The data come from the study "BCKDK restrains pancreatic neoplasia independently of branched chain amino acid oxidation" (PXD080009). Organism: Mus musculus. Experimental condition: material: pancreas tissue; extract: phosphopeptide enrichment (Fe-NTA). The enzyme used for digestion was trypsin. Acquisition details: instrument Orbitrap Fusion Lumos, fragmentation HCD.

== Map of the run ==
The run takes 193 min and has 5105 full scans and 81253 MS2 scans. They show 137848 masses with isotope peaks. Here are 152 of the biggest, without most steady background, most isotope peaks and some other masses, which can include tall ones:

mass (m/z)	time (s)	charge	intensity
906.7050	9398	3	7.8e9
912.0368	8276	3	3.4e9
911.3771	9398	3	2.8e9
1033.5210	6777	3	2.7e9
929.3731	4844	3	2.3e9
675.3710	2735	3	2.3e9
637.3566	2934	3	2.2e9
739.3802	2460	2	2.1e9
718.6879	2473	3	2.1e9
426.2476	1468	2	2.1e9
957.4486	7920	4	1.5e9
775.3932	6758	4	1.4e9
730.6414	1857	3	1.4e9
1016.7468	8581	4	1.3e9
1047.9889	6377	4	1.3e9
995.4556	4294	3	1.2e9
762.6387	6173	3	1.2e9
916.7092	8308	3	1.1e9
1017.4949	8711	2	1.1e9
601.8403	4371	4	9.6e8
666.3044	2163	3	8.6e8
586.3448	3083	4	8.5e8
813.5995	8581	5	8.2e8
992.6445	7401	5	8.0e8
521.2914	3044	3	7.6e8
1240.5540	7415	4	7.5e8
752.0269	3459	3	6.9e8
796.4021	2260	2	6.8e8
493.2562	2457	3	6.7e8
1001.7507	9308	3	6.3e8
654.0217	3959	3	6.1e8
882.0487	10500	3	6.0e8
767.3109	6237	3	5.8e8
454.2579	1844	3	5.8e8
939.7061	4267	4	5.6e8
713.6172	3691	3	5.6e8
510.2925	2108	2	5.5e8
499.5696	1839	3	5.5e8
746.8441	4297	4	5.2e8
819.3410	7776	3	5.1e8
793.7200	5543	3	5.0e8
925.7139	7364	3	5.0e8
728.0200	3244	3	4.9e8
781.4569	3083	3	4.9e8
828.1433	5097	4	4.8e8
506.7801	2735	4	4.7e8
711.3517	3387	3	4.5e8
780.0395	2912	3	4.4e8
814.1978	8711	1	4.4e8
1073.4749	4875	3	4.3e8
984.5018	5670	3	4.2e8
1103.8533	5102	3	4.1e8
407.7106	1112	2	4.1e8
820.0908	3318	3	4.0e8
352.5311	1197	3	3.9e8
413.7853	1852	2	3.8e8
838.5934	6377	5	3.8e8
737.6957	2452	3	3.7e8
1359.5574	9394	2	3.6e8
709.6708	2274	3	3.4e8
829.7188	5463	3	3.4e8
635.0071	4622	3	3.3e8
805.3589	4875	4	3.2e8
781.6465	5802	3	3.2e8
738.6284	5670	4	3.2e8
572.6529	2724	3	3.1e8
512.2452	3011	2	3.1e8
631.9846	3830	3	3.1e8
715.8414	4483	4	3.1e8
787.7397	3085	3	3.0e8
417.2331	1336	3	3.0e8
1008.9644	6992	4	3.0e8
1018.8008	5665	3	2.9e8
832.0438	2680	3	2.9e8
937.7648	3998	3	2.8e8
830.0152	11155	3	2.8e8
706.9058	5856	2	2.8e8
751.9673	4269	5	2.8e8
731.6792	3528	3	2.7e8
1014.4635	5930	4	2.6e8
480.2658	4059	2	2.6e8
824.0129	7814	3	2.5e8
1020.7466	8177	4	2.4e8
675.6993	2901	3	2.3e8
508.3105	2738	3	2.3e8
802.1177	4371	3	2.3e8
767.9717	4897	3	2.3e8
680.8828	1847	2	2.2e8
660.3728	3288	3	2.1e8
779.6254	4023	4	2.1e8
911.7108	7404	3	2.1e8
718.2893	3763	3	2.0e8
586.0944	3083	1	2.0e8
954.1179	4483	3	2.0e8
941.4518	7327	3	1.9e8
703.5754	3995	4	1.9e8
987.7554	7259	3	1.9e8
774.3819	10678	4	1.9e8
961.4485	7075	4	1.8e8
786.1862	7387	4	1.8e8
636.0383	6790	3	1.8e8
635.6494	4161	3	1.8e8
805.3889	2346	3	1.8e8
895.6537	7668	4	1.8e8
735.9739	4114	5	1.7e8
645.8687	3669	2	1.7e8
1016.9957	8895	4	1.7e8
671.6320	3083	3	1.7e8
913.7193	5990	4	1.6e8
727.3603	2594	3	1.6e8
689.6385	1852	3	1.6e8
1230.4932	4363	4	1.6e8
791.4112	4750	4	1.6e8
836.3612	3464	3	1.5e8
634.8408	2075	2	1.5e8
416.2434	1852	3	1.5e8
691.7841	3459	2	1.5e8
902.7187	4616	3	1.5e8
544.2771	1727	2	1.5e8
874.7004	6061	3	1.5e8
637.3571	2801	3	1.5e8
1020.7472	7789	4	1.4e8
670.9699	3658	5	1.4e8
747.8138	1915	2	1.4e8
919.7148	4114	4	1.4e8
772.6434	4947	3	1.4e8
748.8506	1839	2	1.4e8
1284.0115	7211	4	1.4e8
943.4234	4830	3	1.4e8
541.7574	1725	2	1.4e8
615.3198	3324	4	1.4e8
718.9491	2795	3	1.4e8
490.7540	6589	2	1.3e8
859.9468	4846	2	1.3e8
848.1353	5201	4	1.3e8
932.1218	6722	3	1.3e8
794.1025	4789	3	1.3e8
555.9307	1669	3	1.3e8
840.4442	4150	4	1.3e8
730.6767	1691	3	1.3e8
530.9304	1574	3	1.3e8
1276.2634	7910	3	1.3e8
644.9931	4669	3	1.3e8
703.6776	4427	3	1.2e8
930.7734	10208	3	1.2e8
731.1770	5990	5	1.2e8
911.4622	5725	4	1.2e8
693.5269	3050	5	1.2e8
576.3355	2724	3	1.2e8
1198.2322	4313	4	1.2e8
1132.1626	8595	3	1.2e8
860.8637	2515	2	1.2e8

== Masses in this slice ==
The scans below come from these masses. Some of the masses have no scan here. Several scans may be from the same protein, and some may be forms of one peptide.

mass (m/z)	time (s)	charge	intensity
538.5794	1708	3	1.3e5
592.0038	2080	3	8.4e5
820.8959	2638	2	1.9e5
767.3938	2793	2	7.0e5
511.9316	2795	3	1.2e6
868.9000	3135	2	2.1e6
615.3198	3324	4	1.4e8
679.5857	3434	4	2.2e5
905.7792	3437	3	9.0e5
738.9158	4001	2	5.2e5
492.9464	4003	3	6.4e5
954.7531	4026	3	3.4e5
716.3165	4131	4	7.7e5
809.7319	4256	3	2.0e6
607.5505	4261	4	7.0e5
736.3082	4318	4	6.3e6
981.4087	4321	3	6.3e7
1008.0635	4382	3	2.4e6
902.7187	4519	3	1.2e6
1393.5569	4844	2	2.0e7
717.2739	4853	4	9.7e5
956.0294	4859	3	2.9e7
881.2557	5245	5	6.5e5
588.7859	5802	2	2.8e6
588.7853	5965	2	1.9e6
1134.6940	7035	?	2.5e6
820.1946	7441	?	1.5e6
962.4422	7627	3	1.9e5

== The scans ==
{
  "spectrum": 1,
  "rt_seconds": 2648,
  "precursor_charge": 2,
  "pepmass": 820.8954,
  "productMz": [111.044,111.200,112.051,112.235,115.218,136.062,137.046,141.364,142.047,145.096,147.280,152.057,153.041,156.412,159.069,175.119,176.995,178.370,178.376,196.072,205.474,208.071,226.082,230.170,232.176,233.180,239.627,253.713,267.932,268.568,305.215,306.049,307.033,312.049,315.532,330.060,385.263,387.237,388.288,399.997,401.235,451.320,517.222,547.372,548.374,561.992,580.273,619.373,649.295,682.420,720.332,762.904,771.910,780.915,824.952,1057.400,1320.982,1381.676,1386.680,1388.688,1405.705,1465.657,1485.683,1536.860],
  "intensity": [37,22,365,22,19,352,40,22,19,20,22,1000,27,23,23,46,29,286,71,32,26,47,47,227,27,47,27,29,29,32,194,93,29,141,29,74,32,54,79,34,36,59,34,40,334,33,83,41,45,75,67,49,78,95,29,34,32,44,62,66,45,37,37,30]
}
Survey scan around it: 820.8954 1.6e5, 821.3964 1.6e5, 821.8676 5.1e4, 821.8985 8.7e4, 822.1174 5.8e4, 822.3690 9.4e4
Rank 1: (tmtpro)-C(cam)DS(ph)ASSTPK(tmtpro)
Certainty: moderate
From: Rap1 GTPase-activating protein 2 (Rap1gap2, Q5SVL6), if the peptide is right
Annotated peaks: cleaved tag (305.215); y1 (451.320); y2 (548.374); b2 (580.273); b3-98 (649.295); b4-98 (720.332); prec-98^2+ (771.910)

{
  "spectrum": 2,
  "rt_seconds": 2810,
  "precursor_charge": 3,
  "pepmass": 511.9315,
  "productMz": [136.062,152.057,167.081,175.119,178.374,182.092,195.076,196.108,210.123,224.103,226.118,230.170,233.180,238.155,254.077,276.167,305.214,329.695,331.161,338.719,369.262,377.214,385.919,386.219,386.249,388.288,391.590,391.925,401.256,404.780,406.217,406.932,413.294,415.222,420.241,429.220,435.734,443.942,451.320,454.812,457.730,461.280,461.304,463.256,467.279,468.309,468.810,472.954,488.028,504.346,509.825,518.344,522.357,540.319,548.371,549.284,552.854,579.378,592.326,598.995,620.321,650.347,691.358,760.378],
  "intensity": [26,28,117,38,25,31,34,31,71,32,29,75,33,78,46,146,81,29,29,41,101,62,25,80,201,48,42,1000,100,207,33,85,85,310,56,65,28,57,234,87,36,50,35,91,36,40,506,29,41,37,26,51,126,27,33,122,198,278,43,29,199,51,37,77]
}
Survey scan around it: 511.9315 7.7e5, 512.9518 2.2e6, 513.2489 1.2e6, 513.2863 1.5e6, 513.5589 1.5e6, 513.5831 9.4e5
Rank 1: (tmtpro)-DEAAS(ph)PGAK(tmtpro)
Certainty: very high
From: Transcription factor 20 (Tcf20, Q9EPQ8)
Annotated peaks: internal PGA (226.118); cleaved tag (305.214); y4^2+ (338.719); b1 (420.241); y1 (451.320); y2-18 (504.346); y2 (522.357); b2 (549.284); y3 (579.378); a3 (592.326); b3 (620.321); b4 (691.358); b5-98 (760.378)

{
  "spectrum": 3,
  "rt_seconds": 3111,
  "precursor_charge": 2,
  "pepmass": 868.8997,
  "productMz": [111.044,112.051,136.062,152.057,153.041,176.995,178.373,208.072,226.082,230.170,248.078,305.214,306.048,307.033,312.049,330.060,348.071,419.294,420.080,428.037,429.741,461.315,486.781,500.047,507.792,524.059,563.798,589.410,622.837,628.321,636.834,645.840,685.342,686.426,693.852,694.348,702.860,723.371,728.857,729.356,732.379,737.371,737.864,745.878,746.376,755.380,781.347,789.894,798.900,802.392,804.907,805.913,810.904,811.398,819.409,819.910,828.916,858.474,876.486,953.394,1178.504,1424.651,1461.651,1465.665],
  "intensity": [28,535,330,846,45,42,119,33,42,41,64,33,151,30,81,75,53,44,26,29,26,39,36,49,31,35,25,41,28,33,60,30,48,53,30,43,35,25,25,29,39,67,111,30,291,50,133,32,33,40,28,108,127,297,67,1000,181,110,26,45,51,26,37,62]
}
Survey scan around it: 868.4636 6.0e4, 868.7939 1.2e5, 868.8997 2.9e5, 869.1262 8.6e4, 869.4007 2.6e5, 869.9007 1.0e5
Rank 1: unassigned

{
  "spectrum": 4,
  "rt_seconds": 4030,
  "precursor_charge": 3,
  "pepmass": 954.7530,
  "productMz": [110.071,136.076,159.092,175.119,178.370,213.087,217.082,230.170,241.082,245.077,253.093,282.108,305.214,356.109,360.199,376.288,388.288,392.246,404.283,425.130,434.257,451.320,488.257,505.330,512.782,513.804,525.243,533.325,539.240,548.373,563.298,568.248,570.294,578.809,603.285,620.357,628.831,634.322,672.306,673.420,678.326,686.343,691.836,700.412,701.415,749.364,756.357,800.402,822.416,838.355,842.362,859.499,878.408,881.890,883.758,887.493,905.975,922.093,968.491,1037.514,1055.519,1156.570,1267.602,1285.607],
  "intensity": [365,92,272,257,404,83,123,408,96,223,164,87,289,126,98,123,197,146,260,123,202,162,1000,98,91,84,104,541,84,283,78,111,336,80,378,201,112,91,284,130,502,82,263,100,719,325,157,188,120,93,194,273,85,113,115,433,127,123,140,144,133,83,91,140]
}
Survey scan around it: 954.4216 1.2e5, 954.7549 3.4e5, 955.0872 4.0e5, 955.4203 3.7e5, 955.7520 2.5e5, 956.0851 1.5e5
Rank 1: (tmtpro)-SLDSDES(ph)EDEDDDYQQK(tmtpro)R
Certainty: moderate
Also possible: (tmtpro)-SLDS(ph)DESEDEDDDYQQK(tmtpro)R (very low)
From: 28 kDa heat- and acid-stable phosphoprotein (Pdap1, Q3UHX2)
Annotated peaks for the leading candidate: immonium Y (136.076); y1 (175.119); cleaved tag (305.214); b1 (392.246); b2 (505.330); y5^2+ (513.804); b3 (620.357); y7^2+ (628.831); y8^2+ (686.343); b5 (822.416); prec-98^3+ (922.093)

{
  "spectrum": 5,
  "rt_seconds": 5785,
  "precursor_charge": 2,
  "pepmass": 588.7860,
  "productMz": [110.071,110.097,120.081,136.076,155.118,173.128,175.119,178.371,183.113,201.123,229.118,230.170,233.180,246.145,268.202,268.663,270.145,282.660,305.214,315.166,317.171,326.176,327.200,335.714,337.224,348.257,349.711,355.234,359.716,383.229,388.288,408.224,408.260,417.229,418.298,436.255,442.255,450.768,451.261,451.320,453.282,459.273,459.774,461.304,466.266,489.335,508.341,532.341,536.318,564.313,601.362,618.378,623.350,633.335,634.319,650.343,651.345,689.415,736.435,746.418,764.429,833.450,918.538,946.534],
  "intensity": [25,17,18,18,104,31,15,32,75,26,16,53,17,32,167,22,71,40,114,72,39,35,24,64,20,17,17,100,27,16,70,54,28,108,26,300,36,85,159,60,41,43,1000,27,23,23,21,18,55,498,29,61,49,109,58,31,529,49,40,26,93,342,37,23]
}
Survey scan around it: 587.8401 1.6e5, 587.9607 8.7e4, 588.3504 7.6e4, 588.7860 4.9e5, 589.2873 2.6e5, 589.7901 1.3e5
Rank 1: (tmtpro)-MQSLS(ph)LN
Certainty: very high
From: 28 kDa heat- and acid-stable phosphoprotein (Pdap1, Q3UHX2)
Annotated peaks: internal SL-28 (173.128); internal SL-18 (183.113); internal SL (201.123); y2-17 (229.118); y2 (246.145); cleaved tag (305.214); y3-98 (315.166); a1 (408.260); b1 (436.255); a2 (536.318); b2 (564.313); a3 (623.350); b3-18 (633.335); b3-17 (634.319); b3 (651.345); a4 (736.435); b4-18 (746.418); b4 (764.429); b5-98 (833.450); b6-98 (946.534)

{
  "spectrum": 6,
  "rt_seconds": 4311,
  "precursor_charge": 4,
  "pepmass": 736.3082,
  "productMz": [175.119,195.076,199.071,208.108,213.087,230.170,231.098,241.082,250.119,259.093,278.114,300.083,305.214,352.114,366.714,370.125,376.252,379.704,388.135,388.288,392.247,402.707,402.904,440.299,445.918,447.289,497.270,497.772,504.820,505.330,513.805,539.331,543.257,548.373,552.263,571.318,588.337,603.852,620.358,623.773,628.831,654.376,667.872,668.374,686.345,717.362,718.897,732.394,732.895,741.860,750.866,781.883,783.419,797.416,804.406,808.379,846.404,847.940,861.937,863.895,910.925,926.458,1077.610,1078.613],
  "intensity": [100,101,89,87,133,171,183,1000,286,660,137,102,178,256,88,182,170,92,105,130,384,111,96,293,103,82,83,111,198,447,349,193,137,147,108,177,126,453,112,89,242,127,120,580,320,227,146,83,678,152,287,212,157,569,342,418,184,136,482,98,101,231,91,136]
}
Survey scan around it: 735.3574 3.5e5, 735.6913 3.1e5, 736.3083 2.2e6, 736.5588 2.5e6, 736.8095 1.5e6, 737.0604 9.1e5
Rank 1: (tmtpro)-SLDS(ph)DES(ph)EDEDDDYQQK(tmtpro)R
Certainty: very high
From: 28 kDa heat- and acid-stable phosphoprotein (Pdap1, Q3UHX2)
Annotated peaks: y1 (175.119); cleaved tag (305.214); b1 (392.247); b2 (505.330); y5^2+ (513.805); y6^2+ (571.318); b3 (620.358); y7^2+ (628.831); y8^2+ (686.345); y9-18^2+ (741.860); y9^2+ (750.866); b5-98 (804.406); y10^2+ (808.379); y11-18^2+ (863.895)

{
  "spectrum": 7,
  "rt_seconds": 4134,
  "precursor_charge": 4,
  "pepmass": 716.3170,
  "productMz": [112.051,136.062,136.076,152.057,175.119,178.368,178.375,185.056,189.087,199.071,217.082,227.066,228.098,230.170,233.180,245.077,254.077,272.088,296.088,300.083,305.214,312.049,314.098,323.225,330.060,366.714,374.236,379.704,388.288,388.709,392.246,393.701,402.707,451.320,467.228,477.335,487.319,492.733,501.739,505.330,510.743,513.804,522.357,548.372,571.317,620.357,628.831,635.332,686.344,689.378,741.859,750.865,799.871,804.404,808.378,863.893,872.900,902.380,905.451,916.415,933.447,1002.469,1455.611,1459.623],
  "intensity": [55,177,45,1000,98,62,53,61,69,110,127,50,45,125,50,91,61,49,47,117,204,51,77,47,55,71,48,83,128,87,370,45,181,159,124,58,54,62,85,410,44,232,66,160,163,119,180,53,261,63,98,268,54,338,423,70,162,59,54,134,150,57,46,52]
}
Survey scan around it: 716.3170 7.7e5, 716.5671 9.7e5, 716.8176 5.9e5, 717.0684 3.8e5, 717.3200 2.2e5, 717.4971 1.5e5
Compared with scan 6, this peptide measures about 79.96 Da lighter. The peaks in common include that scan's b3, y1, y5^2+, y6^2+, y7^2+, y8^2+, y9^2+ and y10^2+.
Rank 1: (tmtpro)-SLDS(ph)DESEDEDDDYQQK(tmtpro)R
Certainty: very high
From: 28 kDa heat- and acid-stable phosphoprotein (Pdap1, Q3UHX2)
Annotated peaks: immonium Y (136.076); y1 (175.119); internal ES-28 (189.087); internal ES-18 (199.071); internal ES (217.082); internal DE-18 (227.066); internal DE (245.077); cleaved tag (305.214); b1 (392.246); a2 (477.335); b2-18 (487.319); b2 (505.330); y5^2+ (513.804); y6^2+ (571.317); b3 (620.357); y7^2+ (628.831); y8^2+ (686.344); b4-98 (689.378); y9-18^2+ (741.859); y9^2+ (750.865); y10-17^2+ (799.871); b5-98 (804.404); y10^2+ (808.378); y11-18^2+ (863.893); y11^2+ (872.900); b5 (902.380); y12^2+ (916.415); b6-98 (933.447)

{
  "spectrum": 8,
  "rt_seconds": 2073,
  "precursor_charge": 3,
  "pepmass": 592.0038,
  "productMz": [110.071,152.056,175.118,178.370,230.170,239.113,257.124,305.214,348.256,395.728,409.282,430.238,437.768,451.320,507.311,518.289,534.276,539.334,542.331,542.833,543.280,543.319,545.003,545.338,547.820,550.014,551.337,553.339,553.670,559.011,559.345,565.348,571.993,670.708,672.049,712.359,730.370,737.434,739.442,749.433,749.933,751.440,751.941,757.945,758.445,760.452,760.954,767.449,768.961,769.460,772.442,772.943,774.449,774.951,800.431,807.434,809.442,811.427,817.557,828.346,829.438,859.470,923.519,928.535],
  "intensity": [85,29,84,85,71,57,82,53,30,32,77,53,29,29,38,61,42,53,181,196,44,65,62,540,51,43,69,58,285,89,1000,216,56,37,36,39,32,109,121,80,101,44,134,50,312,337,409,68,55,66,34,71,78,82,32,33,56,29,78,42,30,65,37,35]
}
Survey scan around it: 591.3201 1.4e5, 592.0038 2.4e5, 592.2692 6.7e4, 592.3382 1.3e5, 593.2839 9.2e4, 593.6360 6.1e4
Rank 1: (tmtpro)-NQSRS(ph)PIK(tmtpro)R
Certainty: high
From: Rap1 GTPase-activating protein 2 (Rap1gap2, Q5SVL6)
Annotated peaks: y1 (175.118); cleaved tag (305.214); b4^2+ (395.728); y4^2+ (409.282); b5-98^2+ (430.238); prec-98^3+ (559.345); b4-18 (772.442); y4 (817.557); b5-98 (859.470)

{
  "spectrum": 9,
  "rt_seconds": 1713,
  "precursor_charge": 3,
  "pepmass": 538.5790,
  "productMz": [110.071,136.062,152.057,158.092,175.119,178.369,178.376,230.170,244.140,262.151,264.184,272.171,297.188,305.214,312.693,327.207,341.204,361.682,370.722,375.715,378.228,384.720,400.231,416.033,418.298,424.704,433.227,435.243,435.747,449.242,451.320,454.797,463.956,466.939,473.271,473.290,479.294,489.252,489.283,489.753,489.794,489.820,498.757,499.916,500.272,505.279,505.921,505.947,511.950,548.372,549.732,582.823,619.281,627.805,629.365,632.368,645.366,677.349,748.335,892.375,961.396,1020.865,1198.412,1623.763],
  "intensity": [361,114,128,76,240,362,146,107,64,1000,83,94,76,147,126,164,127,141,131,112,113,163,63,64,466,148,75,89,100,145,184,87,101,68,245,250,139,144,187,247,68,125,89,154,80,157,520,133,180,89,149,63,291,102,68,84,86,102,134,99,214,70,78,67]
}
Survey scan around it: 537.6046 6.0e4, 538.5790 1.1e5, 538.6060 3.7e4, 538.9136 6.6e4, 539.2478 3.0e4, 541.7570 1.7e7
Rank 1: (tmtpro)-LHS(ph)GSEGQGDSR
Certainty: very high
From: Rap1 GTPase-activating protein 2 (Rap1gap2, Q5SVL6)
Annotated peaks: immonium H (110.071); y1-17 (158.092); y1 (175.119); y2-18 (244.140); y2 (262.151); cleaved tag (305.214); b3-98^2+ (312.693); b4-98^2+ (341.204); b3^2+ (361.682); b5-98^2+ (384.720); b1 (418.298); b5-18^2+ (424.704); b6-98^2+ (449.242); prec-98^3+ (505.921); y11-98^2+ (549.732); y6 (619.281); b10-98^2+ (627.805); y9 (892.375); y10-98 (961.396)

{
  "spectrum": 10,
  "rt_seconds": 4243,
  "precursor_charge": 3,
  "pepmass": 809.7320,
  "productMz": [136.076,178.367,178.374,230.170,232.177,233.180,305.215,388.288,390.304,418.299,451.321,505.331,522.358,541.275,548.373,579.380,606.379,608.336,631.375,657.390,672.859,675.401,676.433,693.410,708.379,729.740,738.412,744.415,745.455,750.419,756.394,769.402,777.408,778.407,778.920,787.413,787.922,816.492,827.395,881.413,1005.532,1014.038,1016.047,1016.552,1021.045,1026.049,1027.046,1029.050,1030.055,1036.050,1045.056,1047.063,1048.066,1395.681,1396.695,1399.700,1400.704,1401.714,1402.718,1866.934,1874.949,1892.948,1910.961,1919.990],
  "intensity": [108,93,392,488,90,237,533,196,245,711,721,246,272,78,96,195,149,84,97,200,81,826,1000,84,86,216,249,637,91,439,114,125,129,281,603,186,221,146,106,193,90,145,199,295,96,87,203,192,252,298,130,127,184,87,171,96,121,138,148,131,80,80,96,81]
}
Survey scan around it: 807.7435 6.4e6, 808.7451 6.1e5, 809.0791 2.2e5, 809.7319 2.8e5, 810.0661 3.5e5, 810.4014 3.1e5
Relative to scan 2, the neutral mass is about 893.40 Da heavier. The peaks in common include that scan's y1, y2 and y3.
Rank 1: (tmtpro)-LSTS(ph)PATRDEAAS(ph)PGAK(tmtpro)
Certainty: high
Also possible: (tmtpro)-LSTSPAT(ph)RDEAAS(ph)PGAK(tmtpro) (very low)
From: Transcription factor 20 (Tcf20, Q9EPQ8)
Annotated peaks for the leading candidate: cleaved tag (305.215); a1 (390.304); b1 (418.299); y1 (451.321); b2 (505.331); y2 (522.358); internal PATRD (541.275); y3 (579.380); b3 (606.379); b9-98^2+ (608.336); b10-98^2+ (672.859); b4-98 (675.401); y4 (676.433); b11-98^2+ (708.379); y5-98 (745.455); y13-98^2+ (778.920); y6-98 (816.492); b13-98^2+ (827.395)

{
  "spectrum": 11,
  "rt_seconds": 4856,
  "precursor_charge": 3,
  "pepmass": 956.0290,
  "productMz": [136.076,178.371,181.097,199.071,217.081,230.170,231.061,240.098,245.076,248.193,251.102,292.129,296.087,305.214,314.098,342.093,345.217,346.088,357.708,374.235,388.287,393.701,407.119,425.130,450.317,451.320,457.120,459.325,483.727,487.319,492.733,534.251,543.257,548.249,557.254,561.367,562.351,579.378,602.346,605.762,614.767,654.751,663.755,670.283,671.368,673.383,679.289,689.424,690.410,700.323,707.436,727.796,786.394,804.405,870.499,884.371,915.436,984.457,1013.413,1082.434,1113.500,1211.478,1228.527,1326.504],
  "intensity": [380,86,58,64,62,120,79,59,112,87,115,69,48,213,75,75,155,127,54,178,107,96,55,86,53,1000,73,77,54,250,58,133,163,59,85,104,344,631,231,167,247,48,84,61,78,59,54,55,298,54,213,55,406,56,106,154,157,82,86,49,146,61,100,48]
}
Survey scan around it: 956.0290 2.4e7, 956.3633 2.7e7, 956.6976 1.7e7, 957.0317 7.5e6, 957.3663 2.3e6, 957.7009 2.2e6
Rank 1: (tmtpro)-S(ph)LDS(ph)DES(ph)EDEDDDYQQK(tmtpro)
Certainty: high
From: 28 kDa heat- and acid-stable phosphoprotein (Pdap1, Q3UHX2)
Annotated peaks: immonium Y (136.076); internal DE-28 (217.081); internal DD (231.061); internal DE (245.076); internal YQ (292.129); cleaved tag (305.214); internal DDD (346.088); y1 (451.320); b2-98 (487.319); y2-18 (561.367); y2-17 (562.351); y2 (579.378); b3-98 (602.346); y3-18 (689.424); y3-17 (690.410); b3 (700.323); y3 (707.436); y4 (870.499); b5-98 (884.371); b6-98 (1013.413)

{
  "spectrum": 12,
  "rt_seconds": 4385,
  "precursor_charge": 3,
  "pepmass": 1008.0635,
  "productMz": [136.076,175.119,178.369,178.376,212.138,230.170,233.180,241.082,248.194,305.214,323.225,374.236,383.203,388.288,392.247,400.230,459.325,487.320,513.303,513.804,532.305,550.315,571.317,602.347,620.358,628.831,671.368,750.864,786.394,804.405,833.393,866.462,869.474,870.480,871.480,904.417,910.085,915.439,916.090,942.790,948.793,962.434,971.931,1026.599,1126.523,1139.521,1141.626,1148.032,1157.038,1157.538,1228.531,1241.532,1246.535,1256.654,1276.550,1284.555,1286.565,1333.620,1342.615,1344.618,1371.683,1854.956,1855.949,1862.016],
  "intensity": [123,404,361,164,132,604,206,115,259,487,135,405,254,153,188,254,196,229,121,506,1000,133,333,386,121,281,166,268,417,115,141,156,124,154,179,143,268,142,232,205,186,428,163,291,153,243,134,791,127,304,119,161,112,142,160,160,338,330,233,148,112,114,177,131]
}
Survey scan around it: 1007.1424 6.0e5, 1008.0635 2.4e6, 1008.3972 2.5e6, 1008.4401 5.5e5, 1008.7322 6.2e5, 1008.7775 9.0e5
Rank 1: (tmtpro)-S(ph)LDS(ph)DES(ph)EDEDDDYQQK(tmtpro)R
Certainty: very low
From: 28 kDa heat- and acid-stable phosphoprotein (Pdap1, Q3UHX2), if the peptide is right
Annotated peaks: immonium Y (136.076); y1 (175.119); cleaved tag (305.214); b2-98 (487.320); y5^2+ (513.804); y6^2+ (571.317); b3-98 (602.347); y7^2+ (628.831); y9^2+ (750.864); y13-98^2+ (971.931); y5 (1026.599); y6 (1141.626); y7 (1256.654); y8 (1371.683)

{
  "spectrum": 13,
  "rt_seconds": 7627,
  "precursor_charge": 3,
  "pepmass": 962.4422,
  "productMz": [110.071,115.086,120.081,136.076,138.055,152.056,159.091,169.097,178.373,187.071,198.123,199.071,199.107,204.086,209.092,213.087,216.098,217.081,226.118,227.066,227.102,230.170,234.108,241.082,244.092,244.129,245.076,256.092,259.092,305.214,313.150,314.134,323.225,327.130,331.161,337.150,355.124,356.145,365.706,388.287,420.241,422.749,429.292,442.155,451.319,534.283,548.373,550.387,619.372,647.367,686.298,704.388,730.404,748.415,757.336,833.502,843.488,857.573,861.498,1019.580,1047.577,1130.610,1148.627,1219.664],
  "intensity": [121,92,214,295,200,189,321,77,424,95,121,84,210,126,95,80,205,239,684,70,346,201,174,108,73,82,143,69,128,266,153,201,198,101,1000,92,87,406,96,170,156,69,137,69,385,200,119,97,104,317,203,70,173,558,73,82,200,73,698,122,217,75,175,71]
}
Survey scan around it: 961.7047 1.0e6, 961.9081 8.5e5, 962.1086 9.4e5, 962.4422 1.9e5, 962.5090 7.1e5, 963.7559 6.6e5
Rank 1: (tmtpro)-DNLTLWTS(ph)DM(ox)QGDGEEQNK(tmtpro)
Certainty: moderate
Also possible: (tmtpro)-DNLTLWT(ph)SDM(ox)QGDGEEQNK(tmtpro) (very low)
From: 14-3-3 protein epsilon (Ywhae, P62259)
Annotated peaks for the leading candidate: immonium W (159.091); cleaved tag (305.214); b1 (420.241); y1 (451.319); b2 (534.283); a3 (619.372); b3 (647.367); b4-18 (730.404); b4 (748.415); a5 (833.502); b5-18 (843.488); b5 (861.498); a6 (1019.580); b6 (1047.577); b7-18 (1130.610); b7 (1148.627)

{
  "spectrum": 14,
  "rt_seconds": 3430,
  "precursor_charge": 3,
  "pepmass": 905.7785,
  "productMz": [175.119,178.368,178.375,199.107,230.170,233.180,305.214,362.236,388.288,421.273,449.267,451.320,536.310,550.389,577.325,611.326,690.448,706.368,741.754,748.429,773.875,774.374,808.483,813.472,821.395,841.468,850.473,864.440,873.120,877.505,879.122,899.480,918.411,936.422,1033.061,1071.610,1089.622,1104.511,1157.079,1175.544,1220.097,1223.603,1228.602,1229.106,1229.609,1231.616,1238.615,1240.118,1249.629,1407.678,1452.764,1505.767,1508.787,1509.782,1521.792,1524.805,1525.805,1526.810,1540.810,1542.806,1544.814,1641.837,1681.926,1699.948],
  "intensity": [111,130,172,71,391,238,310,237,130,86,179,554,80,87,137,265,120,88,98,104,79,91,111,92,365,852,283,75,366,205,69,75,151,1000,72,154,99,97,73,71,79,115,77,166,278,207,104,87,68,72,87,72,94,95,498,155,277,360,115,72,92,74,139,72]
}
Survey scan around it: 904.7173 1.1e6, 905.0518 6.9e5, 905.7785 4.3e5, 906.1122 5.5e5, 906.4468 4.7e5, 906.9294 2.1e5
Rank 1: (tmtpro)-GSQEDDPAASQRPPS(ph)NSGVK(tmtpro)
Certainty: high
Also possible: (tmtpro)-GSQEDDPAASQRPPSNS(ph)GVK(tmtpro) (very low)
From: Transcription factor 20 (Tcf20, Q9EPQ8)
Annotated peaks for the leading candidate: cleaved tag (305.214); b1 (362.236); a2 (421.273); b2 (449.267); y1 (451.320); y8-98^2+ (536.310); y2 (550.389); b3 (577.325); internal PAASQR (611.326); b4 (706.368); b12^2+ (773.875); b12^2+ 13C (774.374); y5 (808.483); b5 (821.395); y14-98^2+ (841.468); prec-98^3+ (873.120); y6-98 (877.505); b6-18 (918.411); b6 (936.422); y8-98 (1071.610); b8 (1104.511); b9 (1175.544); y14-98 (1681.926)

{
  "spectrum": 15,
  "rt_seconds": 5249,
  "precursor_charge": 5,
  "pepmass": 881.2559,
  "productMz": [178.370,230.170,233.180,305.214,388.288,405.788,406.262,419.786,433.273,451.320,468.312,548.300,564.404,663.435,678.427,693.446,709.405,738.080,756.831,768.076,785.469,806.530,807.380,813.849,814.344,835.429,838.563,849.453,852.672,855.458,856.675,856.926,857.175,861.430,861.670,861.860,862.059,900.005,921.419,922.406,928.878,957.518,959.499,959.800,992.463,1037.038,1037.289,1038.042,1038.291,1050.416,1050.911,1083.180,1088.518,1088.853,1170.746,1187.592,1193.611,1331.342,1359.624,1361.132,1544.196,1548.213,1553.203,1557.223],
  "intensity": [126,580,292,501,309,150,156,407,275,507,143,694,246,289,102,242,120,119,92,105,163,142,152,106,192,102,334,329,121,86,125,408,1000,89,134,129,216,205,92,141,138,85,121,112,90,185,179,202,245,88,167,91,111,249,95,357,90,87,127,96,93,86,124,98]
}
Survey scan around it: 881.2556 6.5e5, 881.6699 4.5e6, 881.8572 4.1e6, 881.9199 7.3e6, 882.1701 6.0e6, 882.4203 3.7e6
Rank 1: no peptide assigned

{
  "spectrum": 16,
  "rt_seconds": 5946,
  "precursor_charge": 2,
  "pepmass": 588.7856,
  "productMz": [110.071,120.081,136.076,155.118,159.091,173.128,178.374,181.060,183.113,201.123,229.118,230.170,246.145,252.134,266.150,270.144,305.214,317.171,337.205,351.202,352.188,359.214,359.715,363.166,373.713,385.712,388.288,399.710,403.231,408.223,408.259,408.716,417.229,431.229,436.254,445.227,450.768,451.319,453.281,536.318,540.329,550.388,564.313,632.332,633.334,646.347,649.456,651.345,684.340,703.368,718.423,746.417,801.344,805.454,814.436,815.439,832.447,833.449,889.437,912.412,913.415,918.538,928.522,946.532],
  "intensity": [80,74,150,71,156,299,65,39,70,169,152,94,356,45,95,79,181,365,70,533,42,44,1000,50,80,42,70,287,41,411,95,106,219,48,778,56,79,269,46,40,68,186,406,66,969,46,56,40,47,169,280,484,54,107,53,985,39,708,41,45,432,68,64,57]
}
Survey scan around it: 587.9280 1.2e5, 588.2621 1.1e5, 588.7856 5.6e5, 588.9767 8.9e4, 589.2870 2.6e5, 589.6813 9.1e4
The same precursor as scan 5, but 3 min later. A modification may sit on another residue here, which would move the fragments between the two sites. Recurring here: scan 5's b1, b2 and y2.
Rank 1: (tmtpro)-MQS(ph)LSLN
Certainty: very high
From: 28 kDa heat- and acid-stable phosphoprotein (Pdap1, Q3UHX2)
Annotated peaks: y2-17 (229.118); y2 (246.145); cleaved tag (305.214); a1 (408.259); b1 (436.254); a2 (536.318); b2 (564.313); b3-98 (633.334); b4-98 (746.417); b5-98 (833.449); b5-18 (913.415); b6-98 (946.532)

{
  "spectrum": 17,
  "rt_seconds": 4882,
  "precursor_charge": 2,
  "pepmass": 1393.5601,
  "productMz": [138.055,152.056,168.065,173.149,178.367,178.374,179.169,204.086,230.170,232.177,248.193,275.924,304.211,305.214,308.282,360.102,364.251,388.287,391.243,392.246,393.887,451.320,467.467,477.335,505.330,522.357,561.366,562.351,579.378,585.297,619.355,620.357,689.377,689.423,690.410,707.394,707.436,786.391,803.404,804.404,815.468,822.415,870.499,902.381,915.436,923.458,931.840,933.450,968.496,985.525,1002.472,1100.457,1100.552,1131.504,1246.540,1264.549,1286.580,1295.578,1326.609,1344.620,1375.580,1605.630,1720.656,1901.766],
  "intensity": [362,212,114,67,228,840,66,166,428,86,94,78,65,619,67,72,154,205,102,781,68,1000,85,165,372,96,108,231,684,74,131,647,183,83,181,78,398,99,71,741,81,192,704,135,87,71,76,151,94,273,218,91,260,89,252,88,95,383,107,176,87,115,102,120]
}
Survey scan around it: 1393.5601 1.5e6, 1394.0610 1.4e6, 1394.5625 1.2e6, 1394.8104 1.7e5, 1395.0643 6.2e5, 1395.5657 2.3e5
Against scan 11, this peptide measures about 79.96 Da lighter. The peaks in common include scan 11's y1, y2, y3 and y4. Moved by the same mass: scan 11's b3 to 620.357.
Rank 1: (tmtpro)-SLDS(ph)DES(ph)EDEDDDYQQK(tmtpro)
Certainty: very high
From: 28 kDa heat- and acid-stable phosphoprotein (Pdap1, Q3UHX2)
Annotated peaks: cleaved tag (305.214); internal DED (360.102); a1 (364.251); b1 (392.246); y1 (451.320); a2 (477.335); b2 (505.330); y2-18 (561.366); y2-17 (562.351); y2 (579.378); b3 (620.357); b4-98 (689.377); y3-18 (689.423); y3-17 (690.410); y3 (707.436); b5-98 (804.404); y4 (870.499); b5 (902.381); b6-98 (933.450); y5-17 (968.496); y5 (985.525); y6 (1100.552); y8-18 (1326.609); y8 (1344.620); y13-98 (1901.766)

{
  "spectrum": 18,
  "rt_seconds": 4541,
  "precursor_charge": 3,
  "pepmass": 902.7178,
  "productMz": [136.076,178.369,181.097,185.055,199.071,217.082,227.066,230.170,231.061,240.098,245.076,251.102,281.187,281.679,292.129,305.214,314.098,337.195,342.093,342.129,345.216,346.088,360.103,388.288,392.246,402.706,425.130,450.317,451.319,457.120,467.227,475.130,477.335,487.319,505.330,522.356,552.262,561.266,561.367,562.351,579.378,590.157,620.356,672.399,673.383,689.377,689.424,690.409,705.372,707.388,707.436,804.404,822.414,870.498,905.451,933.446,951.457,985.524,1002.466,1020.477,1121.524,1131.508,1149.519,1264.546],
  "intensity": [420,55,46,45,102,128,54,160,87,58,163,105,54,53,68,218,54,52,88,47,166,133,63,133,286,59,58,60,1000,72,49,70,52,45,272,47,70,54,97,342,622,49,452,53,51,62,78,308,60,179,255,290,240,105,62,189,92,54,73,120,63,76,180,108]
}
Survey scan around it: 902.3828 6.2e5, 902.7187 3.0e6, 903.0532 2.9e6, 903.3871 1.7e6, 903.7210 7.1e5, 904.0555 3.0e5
Relative to scan 17, the neutral mass is about 79.97 Da lighter. Shared peaks include that scan's b1, b2, b3, y1, y2, y3, y4 and y5. Moved by the same mass: scan 17's b5 to 822.414.
Rank 1: (tmtpro)-SLDSDES(ph)EDEDDDYQQK(tmtpro)
Certainty: very high
From: 28 kDa heat- and acid-stable phosphoprotein (Pdap1, Q3UHX2)
Annotated peaks: immonium Y (136.076); internal DE-28 (217.082); internal DE-18 (227.066); internal DD (231.061); internal DE (245.076); y2-17^2+ (281.679); internal YQ (292.129); cleaved tag (305.214); internal DED-18 (342.093); internal DDD (346.088); internal DED (360.103); b1 (392.246); y1 (451.319); internal DEDD (475.130); a2 (477.335); b2-18 (487.319); b2 (505.330); y2-18 (561.367); y2-17 (562.351); y2 (579.378); b3 (620.356); b4-18 (689.377); y3-18 (689.424); y3-17 (690.409); b4 (707.388); y3 (707.436); b5-18 (804.404); b5 (822.414); y4 (870.498); b6-18 (933.446); b6 (951.457); y5 (985.524); b7-98 (1020.477); b8-98 (1149.519); b9-98 (1264.546)

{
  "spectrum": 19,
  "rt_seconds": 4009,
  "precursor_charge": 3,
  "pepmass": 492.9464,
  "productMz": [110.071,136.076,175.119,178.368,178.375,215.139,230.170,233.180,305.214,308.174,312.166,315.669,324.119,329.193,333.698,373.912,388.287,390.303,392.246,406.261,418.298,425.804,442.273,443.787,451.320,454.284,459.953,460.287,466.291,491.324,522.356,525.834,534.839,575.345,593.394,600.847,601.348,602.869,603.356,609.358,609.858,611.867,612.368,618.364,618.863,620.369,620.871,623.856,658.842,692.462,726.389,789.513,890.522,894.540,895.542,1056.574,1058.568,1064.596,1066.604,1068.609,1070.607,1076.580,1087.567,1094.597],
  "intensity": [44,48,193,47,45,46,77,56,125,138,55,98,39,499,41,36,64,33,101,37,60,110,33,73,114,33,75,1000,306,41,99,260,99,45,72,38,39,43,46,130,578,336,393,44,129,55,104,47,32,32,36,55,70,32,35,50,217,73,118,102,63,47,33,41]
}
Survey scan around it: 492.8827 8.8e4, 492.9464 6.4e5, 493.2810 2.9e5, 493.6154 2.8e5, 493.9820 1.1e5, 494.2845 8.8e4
Rank 1: (tmtpro)-LK(tmtpro)MS(ph)PGR
Certainty: high
From: Transcription factor 20 (Tcf20, Q9EPQ8)
Annotated peaks: y1 (175.119); cleaved tag (305.214); y3-17 (312.166); y3 (329.193); a1 (390.303); b1 (418.298); b2^2+ (425.804); prec-98^3+ (460.287); b3^2+ (491.324); b4-98^2+ (525.834); b6-98^2+ (602.869)

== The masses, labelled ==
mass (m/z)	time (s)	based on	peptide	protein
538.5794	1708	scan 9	(tmtpro)-LHS(ph)GSEGQGDSR	Rap1gap2
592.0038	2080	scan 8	(tmtpro)-NQSRS(ph)PIK(tmtpro)R	Rap1gap2
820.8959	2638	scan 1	(tmtpro)-C(cam)DS(ph)ASSTPK(tmtpro) (uncertain)	Rap1gap2, if the peptide is right
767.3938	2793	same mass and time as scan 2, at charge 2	(tmtpro)-DEAAS(ph)PGAK(tmtpro)	Tcf20
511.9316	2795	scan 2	(tmtpro)-DEAAS(ph)PGAK(tmtpro)	Tcf20
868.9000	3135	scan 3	unassigned	-
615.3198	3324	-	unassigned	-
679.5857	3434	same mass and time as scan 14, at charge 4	(tmtpro)-GSQEDDPAASQRPPS(ph)NSGVK(tmtpro) (site uncertain)	Tcf20
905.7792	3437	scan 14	(tmtpro)-GSQEDDPAASQRPPS(ph)NSGVK(tmtpro) (site uncertain)	Tcf20
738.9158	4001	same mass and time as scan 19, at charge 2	(tmtpro)-LK(tmtpro)MS(ph)PGR	Tcf20
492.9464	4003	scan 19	(tmtpro)-LK(tmtpro)MS(ph)PGR	Tcf20
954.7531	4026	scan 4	(tmtpro)-SLDSDES(ph)EDEDDDYQQK(tmtpro)R (site uncertain)	Pdap1
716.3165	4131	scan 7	(tmtpro)-SLDS(ph)DESEDEDDDYQQK(tmtpro)R	Pdap1
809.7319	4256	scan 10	(tmtpro)-LSTS(ph)PATRDEAAS(ph)PGAK(tmtpro) (site uncertain)	Tcf20
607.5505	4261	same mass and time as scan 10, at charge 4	(tmtpro)-LSTS(ph)PATRDEAAS(ph)PGAK(tmtpro) (site uncertain)	Tcf20
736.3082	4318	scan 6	(tmtpro)-SLDS(ph)DES(ph)EDEDDDYQQK(tmtpro)R	Pdap1
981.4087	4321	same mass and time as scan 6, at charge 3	(tmtpro)-SLDS(ph)DES(ph)EDEDDDYQQK(tmtpro)R	Pdap1
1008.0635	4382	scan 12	(tmtpro)-S(ph)LDS(ph)DES(ph)EDEDDDYQQK(tmtpro)R (only a guess)	Pdap1, if the peptide is right
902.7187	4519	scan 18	(tmtpro)-SLDSDES(ph)EDEDDDYQQK(tmtpro)	Pdap1
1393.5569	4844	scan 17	(tmtpro)-SLDS(ph)DES(ph)EDEDDDYQQK(tmtpro)	Pdap1
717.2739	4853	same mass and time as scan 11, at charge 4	(tmtpro)-S(ph)LDS(ph)DES(ph)EDEDDDYQQK(tmtpro)	Pdap1
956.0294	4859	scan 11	(tmtpro)-S(ph)LDS(ph)DES(ph)EDEDDDYQQK(tmtpro)	Pdap1
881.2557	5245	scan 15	unassigned	-
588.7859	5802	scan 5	(tmtpro)-MQSLS(ph)LN	Pdap1
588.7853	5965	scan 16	(tmtpro)-MQS(ph)LSLN	Pdap1
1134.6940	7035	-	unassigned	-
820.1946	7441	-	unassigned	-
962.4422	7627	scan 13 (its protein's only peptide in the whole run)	(tmtpro)-DNLTLWTS(ph)DM(ox)QGDGEEQNK(tmtpro) (site uncertain)	Ywhae (rests on one peptide)

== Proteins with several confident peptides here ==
- Scans 2, 10, 14 and 19: 4 peptides of Transcription factor 20 (Tcf20, Q9EPQ8). These scans cover residues 600-616, 655-674 and 1044-1050 of its 1987 residues.
- Scans 4, 5, 6, 7, 11, 16, 17 and 18: 3 peptides of 28 kDa heat- and acid-stable phosphoprotein (Pdap1, Q3UHX2). These scans cover residues 57-74 and 174-180 of its 181 residues. Scan 12 may belong here too.
- Scans 8 and 9: 2 peptides of Rap1 GTPase-activating protein 2 (Rap1gap2, Q5SVL6). These scans cover residues 535-543 and 551-562 of its 712 residues. Scan 1 may belong here too.